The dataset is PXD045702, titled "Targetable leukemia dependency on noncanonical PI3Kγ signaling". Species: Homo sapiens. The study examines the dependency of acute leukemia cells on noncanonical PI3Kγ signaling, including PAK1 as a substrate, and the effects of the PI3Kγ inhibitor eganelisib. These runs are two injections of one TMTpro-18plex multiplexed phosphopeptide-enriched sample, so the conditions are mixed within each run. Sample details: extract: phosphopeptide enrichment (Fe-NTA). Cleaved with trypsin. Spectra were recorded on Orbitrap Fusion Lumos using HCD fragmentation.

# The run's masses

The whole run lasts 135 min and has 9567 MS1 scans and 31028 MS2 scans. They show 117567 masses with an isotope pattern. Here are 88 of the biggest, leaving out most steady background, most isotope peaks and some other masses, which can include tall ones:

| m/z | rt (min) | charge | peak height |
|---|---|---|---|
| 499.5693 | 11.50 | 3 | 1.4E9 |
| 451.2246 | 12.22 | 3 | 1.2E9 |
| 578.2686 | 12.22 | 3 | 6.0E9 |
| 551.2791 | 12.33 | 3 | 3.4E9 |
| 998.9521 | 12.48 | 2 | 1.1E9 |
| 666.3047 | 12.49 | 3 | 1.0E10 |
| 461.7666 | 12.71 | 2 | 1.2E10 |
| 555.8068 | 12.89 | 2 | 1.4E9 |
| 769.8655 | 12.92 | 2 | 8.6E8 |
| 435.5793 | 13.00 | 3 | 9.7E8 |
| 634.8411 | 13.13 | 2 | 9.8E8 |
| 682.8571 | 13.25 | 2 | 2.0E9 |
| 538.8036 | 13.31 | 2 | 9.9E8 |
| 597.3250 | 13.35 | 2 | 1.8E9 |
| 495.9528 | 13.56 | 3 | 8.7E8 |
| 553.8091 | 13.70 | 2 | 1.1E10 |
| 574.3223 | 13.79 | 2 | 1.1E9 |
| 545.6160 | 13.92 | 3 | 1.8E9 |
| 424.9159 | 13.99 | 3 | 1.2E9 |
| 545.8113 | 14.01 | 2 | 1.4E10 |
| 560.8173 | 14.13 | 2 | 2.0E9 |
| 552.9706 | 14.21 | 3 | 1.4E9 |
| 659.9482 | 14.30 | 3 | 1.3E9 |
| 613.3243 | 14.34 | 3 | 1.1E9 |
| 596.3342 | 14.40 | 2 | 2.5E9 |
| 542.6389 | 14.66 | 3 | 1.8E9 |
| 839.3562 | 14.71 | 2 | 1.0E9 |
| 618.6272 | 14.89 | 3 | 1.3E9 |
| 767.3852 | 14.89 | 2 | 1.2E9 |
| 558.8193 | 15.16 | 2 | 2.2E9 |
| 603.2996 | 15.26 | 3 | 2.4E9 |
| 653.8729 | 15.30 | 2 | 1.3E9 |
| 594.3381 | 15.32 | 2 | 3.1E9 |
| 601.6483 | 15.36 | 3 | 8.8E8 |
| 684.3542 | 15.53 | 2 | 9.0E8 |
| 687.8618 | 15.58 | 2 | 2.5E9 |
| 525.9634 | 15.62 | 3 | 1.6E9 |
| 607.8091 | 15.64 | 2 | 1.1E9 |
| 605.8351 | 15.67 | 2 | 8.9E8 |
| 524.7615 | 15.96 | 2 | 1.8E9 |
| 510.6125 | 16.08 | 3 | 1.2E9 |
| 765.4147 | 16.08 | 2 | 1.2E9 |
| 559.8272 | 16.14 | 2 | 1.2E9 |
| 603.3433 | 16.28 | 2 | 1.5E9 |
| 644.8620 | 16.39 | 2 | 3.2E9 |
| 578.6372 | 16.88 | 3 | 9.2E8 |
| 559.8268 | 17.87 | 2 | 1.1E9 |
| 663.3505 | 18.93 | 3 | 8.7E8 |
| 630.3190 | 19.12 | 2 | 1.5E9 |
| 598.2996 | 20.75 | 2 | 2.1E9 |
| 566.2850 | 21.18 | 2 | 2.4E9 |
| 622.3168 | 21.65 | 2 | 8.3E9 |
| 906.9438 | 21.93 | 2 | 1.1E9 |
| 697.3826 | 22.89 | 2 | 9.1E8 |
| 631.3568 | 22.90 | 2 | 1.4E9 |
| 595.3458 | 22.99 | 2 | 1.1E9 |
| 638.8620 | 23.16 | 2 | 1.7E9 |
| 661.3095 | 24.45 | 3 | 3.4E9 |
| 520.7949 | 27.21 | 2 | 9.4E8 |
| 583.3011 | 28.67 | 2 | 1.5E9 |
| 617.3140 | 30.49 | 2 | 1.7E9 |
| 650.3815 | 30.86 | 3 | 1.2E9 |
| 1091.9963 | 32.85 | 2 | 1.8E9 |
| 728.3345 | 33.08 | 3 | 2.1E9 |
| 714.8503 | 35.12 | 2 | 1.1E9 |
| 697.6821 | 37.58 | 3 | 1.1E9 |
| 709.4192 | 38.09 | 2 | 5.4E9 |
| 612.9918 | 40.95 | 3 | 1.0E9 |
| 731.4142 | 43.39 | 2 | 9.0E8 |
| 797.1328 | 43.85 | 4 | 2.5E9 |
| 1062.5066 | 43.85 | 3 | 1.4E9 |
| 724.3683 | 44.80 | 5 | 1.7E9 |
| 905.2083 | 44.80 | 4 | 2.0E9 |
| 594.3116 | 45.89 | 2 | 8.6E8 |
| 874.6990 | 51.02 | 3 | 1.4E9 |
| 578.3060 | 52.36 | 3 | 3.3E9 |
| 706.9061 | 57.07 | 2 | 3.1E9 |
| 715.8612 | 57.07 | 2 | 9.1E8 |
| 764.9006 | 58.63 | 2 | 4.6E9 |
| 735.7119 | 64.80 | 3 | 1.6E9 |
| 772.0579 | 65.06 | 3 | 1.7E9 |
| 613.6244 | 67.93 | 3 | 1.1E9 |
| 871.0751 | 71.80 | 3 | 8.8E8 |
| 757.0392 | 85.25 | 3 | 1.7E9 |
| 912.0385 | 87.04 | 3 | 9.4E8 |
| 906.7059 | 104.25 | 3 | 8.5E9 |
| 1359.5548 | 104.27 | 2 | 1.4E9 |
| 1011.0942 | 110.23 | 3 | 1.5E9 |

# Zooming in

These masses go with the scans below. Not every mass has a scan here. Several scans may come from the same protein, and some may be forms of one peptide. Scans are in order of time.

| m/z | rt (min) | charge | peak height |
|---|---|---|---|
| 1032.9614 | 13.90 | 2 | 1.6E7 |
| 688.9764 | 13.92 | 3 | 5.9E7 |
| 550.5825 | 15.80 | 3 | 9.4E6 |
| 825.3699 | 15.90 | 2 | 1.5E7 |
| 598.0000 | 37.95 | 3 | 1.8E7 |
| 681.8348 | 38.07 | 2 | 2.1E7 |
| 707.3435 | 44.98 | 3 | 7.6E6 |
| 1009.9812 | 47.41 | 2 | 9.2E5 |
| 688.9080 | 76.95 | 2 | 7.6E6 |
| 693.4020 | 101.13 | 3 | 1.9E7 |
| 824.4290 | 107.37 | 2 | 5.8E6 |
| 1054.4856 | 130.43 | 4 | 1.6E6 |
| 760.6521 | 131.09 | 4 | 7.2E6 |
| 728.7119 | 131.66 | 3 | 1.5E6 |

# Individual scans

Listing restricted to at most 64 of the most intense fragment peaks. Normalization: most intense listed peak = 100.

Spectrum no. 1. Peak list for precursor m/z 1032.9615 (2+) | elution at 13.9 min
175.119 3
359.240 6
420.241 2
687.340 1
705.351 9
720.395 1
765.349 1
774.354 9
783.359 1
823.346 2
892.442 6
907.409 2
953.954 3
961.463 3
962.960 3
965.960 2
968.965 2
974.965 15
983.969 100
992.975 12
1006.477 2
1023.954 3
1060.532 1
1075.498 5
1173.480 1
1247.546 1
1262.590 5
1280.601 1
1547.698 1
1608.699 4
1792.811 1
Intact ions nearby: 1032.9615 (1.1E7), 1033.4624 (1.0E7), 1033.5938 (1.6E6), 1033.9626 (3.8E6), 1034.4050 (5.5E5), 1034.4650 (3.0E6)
Peak labels: [(175.119, "y1 +R"), (359.240, "y3 +AL"), (705.351, "y7"), (907.409, "y9 +SD"), (1006.477, "y10 +V"), (1173.480, "y11 +S(ph)"), (823.346, "y16++"), (420.241, "b1 +(tmtpro)-D"), (720.395, "b4 +SGR"), (892.442, "b6 +GD"), (687.340, "y7-H2O"), (1075.498, "y11-H3PO4"), (1247.546, "y13-H3PO4"), (1547.698, "y16-H3PO4"), (774.354, "y16-H3PO4++"), (961.463, "b7-H3PO4"), (1060.532, "b8-H3PO4"), (1262.590, "b10-H3PO4"), (1608.699, "b14-H3PO4"), (1792.811, "b16-H3PO4"), (983.969, "p-H3PO4++"), (1023.954, "p-H2O++")]
First choice: (tmtpro)-DSGRGDS(ph)VSDSGSDALR (99%)

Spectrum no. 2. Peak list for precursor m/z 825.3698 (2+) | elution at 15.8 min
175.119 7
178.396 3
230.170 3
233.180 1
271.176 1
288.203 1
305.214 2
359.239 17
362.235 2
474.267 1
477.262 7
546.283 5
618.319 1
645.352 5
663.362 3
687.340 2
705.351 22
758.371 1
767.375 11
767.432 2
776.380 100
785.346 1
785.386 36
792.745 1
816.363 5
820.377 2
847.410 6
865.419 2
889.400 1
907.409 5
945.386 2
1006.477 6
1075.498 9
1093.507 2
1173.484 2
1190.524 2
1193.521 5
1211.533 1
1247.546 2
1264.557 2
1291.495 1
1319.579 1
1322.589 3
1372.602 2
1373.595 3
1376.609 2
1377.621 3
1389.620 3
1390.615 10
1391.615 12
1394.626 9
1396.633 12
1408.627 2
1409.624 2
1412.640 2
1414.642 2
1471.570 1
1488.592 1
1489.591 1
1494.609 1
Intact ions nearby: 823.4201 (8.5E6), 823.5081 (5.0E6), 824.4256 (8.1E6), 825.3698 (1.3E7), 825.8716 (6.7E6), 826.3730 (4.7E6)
Compared with scan 1, the neutral mass is about 415.18 Da lighter. The peaks in common include that scan's y1, y3, y7, y9, y10 and y11. Shifted by that mass: that scan's b6 to 477.262 (b2 here).
Peak labels: [(175.119, "y1 +R"), (288.203, "y2 +L"), (359.239, "y3 +A"), (474.267, "y4 +D"), (618.319, "y6 +GS"), (705.351, "y7 +S"), (820.377, "y8 +D"), (907.409, "y9 +S"), (1006.477, "y10 +V"), (1173.484, "y11 +S(ph)"), (362.235, "b1 +(tmtpro)-G"), (477.262, "b2 +D"), (945.386, "b6"), (1291.495, "b10"), (271.176, "y2-NH3"), (687.340, "y7-H2O"), (889.400, "y9-H2O"), (1075.498, "y11-H3PO4"), (1190.524, "y12-H3PO4"), (546.283, "b3-H3PO4"), (645.352, "b4-H3PO4"), (847.410, "b6-H3PO4"), (1193.521, "b10-H3PO4"), (1264.557, "b11-H3PO4"), (776.380, "p-H3PO4++"), (816.363, "p-H2O++"), (305.214, "tag ion")]
First choice: (tmtpro)-GDS(ph)VSDSGSDALR (99%)

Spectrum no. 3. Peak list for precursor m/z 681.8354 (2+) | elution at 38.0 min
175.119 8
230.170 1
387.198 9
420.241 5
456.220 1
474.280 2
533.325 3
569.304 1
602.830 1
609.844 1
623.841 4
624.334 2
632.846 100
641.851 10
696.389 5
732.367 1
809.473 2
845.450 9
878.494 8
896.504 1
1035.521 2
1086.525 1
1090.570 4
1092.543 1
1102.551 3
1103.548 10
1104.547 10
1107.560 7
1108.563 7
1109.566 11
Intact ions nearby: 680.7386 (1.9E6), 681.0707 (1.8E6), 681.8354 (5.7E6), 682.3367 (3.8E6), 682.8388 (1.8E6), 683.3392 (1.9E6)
Peak labels: [(175.119, "y1 +R"), (387.198, "y3 +PD"), (420.241, "b1 +(tmtpro)-D"), (533.325, "b2 +I"), (696.389, "b3 +Y"), (809.473, "b4 +L"), (456.220, "y4-H3PO4"), (569.304, "y5-H3PO4"), (732.367, "y6-H3PO4"), (845.450, "y7-H3PO4"), (878.494, "b5-H3PO4"), (1090.570, "b7-H3PO4"), (632.846, "p-H3PO4++")]
First choice: (tmtpro)-DIYLS(ph)PDR (99%)

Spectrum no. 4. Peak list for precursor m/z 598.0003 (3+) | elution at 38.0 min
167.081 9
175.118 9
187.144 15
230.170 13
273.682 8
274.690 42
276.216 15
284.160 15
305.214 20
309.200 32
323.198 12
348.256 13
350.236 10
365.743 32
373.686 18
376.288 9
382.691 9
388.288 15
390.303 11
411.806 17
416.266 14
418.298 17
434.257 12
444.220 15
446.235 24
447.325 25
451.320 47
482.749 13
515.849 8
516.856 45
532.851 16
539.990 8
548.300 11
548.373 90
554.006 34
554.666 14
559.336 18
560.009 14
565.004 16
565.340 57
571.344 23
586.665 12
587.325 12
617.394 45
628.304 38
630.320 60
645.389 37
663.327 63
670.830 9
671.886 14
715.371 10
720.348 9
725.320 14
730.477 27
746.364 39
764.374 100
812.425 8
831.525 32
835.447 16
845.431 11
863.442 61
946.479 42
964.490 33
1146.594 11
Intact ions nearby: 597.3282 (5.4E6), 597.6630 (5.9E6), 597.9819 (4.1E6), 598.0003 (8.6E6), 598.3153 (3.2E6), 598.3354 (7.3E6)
Peak labels: none made
First choice: no reliable match

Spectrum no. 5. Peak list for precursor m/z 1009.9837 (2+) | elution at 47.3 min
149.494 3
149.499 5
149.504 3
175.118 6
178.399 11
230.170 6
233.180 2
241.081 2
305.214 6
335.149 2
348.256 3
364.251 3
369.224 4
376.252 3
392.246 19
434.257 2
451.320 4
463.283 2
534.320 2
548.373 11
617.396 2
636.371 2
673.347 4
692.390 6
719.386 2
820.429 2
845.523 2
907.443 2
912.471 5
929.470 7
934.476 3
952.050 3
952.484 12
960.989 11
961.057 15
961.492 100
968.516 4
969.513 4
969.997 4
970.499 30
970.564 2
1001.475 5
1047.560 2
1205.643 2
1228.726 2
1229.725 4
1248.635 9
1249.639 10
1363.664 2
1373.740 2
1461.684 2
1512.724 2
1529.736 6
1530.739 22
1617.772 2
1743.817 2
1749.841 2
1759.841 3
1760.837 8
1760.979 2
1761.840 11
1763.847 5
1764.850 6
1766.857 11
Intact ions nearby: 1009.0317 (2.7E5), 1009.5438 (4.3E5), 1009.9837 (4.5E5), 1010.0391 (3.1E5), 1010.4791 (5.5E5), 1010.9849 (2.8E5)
Peak labels: [(175.118, "y1 +R"), (335.149, "y2 +C(cam)"), (719.386, "y6"), (820.429, "y7 +T"), (934.476, "y8 +N"), (1047.560, "y9 +L"), (1248.635, "y11 +NS"), (1363.664, "y12 +D"), (392.246, "b1 +(tmtpro)-S"), (1529.736, "y14-H3PO4"), (673.347, "b4-H3PO4"), (364.251, "a1"), (960.989, "p-H3PO4++"), (1001.475, "p-NH3++"), (305.214, "tag ion"), (1249.639, "y11 13C")]
First choice: (tmtpro)-SPS(ph)DNSLNTTGIIC(cam)R (98%)

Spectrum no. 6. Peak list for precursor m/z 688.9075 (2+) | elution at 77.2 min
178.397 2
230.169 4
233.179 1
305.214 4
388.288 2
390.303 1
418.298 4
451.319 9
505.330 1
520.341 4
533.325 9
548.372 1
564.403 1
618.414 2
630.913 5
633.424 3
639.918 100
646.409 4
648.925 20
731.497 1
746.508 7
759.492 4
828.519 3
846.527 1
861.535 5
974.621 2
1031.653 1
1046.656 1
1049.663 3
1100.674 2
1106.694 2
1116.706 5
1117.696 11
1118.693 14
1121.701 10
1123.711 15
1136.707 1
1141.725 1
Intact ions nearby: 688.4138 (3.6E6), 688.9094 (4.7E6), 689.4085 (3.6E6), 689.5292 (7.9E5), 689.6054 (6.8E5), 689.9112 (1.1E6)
Peak labels: none made
First choice: unidentified

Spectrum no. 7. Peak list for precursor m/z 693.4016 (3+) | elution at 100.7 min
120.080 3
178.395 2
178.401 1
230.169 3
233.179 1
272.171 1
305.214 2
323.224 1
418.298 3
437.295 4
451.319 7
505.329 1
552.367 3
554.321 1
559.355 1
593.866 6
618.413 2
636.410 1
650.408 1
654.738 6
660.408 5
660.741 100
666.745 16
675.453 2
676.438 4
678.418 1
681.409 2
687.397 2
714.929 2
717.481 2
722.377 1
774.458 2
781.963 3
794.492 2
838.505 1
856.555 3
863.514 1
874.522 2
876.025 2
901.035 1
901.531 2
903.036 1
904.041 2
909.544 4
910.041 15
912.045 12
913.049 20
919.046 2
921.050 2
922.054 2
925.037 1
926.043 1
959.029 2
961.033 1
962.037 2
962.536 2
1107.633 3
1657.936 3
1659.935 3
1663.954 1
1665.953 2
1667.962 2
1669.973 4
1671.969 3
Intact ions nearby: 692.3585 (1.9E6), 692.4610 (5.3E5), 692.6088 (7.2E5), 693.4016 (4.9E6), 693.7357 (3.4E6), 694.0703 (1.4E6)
Peak labels: [(451.319, "y1 +K(tmtpro)"), (552.367, "y2 +T"), (681.409, "y3 +E"), (794.492, "y4 +I"), (418.298, "b1 +(tmtpro)-I"), (505.329, "b2 +S"), (618.413, "b3 +I"), (717.481, "b4 +V"), (437.295, "b5++ +R"), (559.355, "b7++ +PF"), (863.514, "y5-H3PO4"), (1107.633, "y7-H3PO4"), (554.321, "y7-H3PO4++"), (722.377, "y9-NH3++"), (781.963, "y11-H3PO4++"), (856.555, "b5-NH3"), (593.866, "b8-H3PO4++"), (650.408, "b9-H3PO4++"), (714.929, "b10-H3PO4++"), (660.741, "p-H3PO4+++"), (687.397, "p-H2O+++"), (120.080, "immonium F"), (305.214, "tag ion")]
First choice: (tmtpro)-ISIVRPFS(ph)IETK(tmtpro) (99%)

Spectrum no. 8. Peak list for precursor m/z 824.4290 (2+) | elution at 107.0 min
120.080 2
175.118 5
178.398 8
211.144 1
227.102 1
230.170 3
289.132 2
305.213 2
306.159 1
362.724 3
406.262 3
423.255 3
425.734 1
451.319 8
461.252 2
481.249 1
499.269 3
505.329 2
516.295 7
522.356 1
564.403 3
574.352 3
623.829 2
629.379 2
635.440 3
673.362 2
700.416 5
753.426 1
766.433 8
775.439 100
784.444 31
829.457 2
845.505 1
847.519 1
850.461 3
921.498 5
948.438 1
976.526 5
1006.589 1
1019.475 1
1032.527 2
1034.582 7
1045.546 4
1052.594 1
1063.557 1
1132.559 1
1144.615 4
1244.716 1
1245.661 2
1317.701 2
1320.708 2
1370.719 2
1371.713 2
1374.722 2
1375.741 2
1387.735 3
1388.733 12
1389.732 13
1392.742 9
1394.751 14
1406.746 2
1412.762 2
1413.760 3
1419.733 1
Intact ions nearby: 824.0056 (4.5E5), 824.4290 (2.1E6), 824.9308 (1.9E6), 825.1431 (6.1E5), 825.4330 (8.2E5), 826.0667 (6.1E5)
Peak labels: [(175.118, "y1 +R"), (306.159, "y2 +M"), (516.295, "y4 +PI"), (629.379, "y5 +L"), (700.416, "y6 +A"), (829.457, "y7 +E"), (976.526, "y8 +F"), (406.262, "b1 +(tmtpro)-T"), (505.329, "b2 +V"), (948.438, "b5 +S(ph)FE"), (1019.475, "b6 +A"), (1132.559, "b7 +L"), (289.132, "y2-NH3"), (499.269, "y4-NH3"), (1045.546, "y9-H3PO4"), (1144.615, "y10-H3PO4"), (574.352, "b3-H3PO4"), (850.461, "b5-H3PO4"), (921.498, "b6-H3PO4"), (1034.582, "b7-H3PO4"), (1244.716, "b9-H3PO4"), (775.439, "p-H3PO4++"), (211.144, "int. LP"), (120.080, "immonium F"), (305.213, "tag ion")]
First choice: (tmtpro)-TVS(ph)FEALPIMR (99%)

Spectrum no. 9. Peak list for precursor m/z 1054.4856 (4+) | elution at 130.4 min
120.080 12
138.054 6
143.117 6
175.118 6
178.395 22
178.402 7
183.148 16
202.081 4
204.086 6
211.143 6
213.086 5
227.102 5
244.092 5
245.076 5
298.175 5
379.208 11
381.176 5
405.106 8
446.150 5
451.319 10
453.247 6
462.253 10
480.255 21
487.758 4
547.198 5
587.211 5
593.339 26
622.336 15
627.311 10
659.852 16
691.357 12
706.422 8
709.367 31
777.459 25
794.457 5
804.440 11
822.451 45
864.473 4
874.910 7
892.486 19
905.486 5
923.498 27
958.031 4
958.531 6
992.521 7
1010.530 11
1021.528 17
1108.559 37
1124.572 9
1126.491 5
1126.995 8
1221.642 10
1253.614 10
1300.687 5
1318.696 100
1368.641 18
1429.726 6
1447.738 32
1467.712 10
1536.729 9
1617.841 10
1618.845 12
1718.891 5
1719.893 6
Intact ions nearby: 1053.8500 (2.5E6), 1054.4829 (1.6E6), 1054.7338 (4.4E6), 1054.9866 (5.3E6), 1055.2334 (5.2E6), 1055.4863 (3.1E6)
Peak labels: [(175.118, "y1 +R"), (379.208, "y3 +GF"), (480.255, "y4 +T"), (593.339, "y5 +I"), (706.422, "y6 +I"), (777.459, "y7 +A"), (892.486, "y8 +D"), (1021.528, "y9 +E"), (1108.559, "y10 +S"), (1221.642, "y11 +L"), (1318.696, "y12 +P"), (659.852, "y12++"), (1447.738, "y13 +E"), (1617.841, "y15 +GI"), (1718.891, "y16 +T"), (622.336, "b3 +(tmtpro)-TSE"), (709.367, "b4 +S"), (822.451, "b5 +I"), (923.498, "b6 +T"), (1010.530, "b7 +S"), (1124.572, "b8 +N"), (1253.614, "b9 +E"), (1368.641, "b10 +D"), (1467.712, "b11 +V"), (1300.687, "y12-H2O"), (1429.726, "y13-H2O"), (691.357, "b4-H2O"), (804.440, "b5-H2O"), (905.486, "b6-H2O"), (992.521, "b7-H2O"), (1536.729, "b12-H3PO4"), (794.457, "a5"), (183.148, "int. PL-CO"), (202.081, "int. SN"), (211.143, "int. PL"), (213.086, "int. PD"), (227.102, "int. EP"), (244.092, "int. NE"), (245.076, "int. ED"), (298.175, "int. PLS"), (405.106, "int. C(cam)DE"), (446.150, "int. SNED"), (587.211, "int. PDVC(cam)D"), (120.080, "immonium F"), (1618.845, "y15 13C"), (1719.893, "y16 13C")]
First choice: (tmtpro)-TSESITSNEDVS(ph)PDVC(cam)DEFTGIEPLSEDAIITGFR (99%)

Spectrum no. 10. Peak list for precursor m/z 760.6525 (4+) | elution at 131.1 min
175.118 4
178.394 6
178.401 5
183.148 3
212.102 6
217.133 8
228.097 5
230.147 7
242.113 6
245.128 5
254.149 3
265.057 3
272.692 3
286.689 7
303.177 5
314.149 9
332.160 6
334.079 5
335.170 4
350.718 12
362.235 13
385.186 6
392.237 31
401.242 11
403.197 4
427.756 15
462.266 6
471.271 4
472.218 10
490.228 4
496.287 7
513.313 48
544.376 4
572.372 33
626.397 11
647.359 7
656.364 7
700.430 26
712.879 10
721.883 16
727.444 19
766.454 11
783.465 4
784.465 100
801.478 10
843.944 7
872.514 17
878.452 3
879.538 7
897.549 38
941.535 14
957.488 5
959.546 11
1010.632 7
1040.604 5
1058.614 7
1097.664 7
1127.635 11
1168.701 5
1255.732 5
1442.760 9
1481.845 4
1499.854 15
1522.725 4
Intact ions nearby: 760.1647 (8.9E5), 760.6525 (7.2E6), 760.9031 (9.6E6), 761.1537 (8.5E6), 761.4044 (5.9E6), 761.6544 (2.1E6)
Peak labels: [(175.118, "y1 +R"), (303.177, "y3 +GA"), (513.313, "y5 +PI"), (626.397, "y6 +L"), (727.444, "y7 +T"), (784.465, "y8 +G"), (897.549, "y9 +L"), (1010.632, "y10 +L"), (1097.664, "y11 +S"), (1168.701, "y12 +A"), (1255.732, "y13 +S"), (1499.854, "y15 +PF"), (362.235, "b1 +(tmtpro)-G"), (572.372, "b3 +PL"), (700.430, "b4 +Q"), (801.478, "b5 +T"), (872.514, "b6 +A"), (959.546, "b7 +S"), (1058.614, "b8 +V"), (496.287, "y5-NH3"), (766.454, "y8-H2O"), (879.538, "y9-H2O"), (1481.845, "y15-H2O"), (783.465, "b5-H2O"), (941.535, "b7-H2O"), (1040.604, "b8-H2O"), (1127.635, "b9-H3PO4"), (1442.760, "b12-H3PO4"), (1522.725, "b12-H2O"), (544.376, "a3"), (217.133, "int. PF-CO"), (245.128, "int. PF"), (265.057, "int. S(ph)P"), (314.149, "int. PFS-H2O"), (332.160, "int. PFS"), (403.197, "int. PFSA"), (490.228, "int. PFSAS")]
First choice: (tmtpro)-GPLQTASVS(ph)PSMPFSASLLGTLPIGAR (90%); or (tmtpro)-GPLQTASVSPS(ph)MPFSASLLGTLPIGAR (5%)

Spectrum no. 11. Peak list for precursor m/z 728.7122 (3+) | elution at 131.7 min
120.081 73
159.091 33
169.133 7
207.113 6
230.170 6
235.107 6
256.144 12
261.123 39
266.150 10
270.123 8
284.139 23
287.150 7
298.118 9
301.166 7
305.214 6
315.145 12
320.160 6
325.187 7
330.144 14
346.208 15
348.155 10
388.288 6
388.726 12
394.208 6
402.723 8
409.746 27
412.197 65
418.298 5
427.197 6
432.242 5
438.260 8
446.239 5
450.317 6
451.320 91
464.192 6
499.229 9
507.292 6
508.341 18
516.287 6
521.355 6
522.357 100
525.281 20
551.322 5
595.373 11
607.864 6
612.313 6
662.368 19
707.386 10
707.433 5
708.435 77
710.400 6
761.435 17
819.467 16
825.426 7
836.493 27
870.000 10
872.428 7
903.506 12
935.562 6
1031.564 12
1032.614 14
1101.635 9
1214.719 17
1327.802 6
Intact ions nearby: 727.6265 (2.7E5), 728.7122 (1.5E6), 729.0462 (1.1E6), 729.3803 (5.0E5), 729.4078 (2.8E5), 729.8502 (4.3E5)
Peak labels: [(451.320, "y1 +K(tmtpro)"), (522.357, "y2 +A"), (708.435, "y3 +W"), (836.493, "y4 +Q"), (935.562, "y5 +V"), (1032.614, "y6 +P"), (261.123, "b2 +(ac)-AF"), (348.155, "b3 +S"), (872.428, "b7"), (346.208, "y3-NH3++"), (819.467, "y4-NH3"), (1101.635, "y7-H3PO4"), (551.322, "y7-H3PO4++"), (1214.719, "y8-H3PO4"), (607.864, "y8-H3PO4++"), (1327.802, "y9-H3PO4"), (870.000, "y12-H3PO4++"), (330.144, "b3-H2O"), (427.197, "b4-H2O"), (320.160, "a3"), (207.113, "int. FS-CO"), (235.107, "int. FS"), (256.144, "int. PW-CO"), (284.139, "int. PW"), (287.150, "int. WQ-CO"), (315.145, "int. WQ"), (325.187, "int. PVQ"), (412.197, "int. PWQ"), (499.229, "int. SPWQ"), (525.281, "int. PWQI"), (120.081, "immonium F"), (159.091, "immonium W"), (305.214, "tag ion")]
First choice: (ac)-AFSPWQILS(ph)PVQWAK(tmtpro) (99%)

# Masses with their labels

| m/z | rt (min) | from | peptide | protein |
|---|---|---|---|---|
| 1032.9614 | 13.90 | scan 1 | (tmtpro)-DSGRGDS(ph)VSDSGSDALR | PDCD4 |
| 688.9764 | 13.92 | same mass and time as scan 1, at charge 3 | (tmtpro)-DSGRGDS(ph)VSDSGSDALR | PDCD4 |
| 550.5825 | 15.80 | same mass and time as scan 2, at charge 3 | (tmtpro)-GDS(ph)VSDSGSDALR | PDCD4 |
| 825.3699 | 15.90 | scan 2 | (tmtpro)-GDS(ph)VSDSGSDALR | PDCD4 |
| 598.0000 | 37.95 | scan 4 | unassigned | - |
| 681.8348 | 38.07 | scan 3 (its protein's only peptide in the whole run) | (tmtpro)-DIYLS(ph)PDR | ZRSR2 (rests on one peptide) |
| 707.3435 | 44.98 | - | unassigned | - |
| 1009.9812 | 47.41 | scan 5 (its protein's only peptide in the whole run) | (tmtpro)-SPS(ph)DNSLNTTGIIC(cam)R | TRAPPC10 (rests on one peptide) |
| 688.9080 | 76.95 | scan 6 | unassigned | - |
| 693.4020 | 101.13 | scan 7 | (tmtpro)-ISIVRPFS(ph)IETK(tmtpro) | TACC1 |
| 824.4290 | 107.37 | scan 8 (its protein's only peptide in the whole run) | (tmtpro)-TVS(ph)FEALPIMR | ANKRD28 (rests on one peptide) |
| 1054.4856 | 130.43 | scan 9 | (tmtpro)-TSESITSNEDVS(ph)PDVC(cam)DEFTGIEPLSEDAIITGFR | BUB1B |
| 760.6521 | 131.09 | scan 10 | (tmtpro)-GPLQTASVS(ph)PSMPFSASLLGTLPIGAR (site uncertain) | ZC3H7A |
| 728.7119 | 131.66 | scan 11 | (ac)-AFSPWQILS(ph)PVQWAK(tmtpro) | TACC1 |

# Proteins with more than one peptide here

- Scans 1 and 2: 2 peptides of Programmed cell death protein 4 (PDCD4, Q53EL6). These scans cover residues 70-86 of its 469 residues.
- Scans 7 and 11: 2 peptides of Transforming acidic coiled-coil-containing protein 1 (TACC1, O75410). These scans cover residues 2-16 and 146-157 of its 805 residues.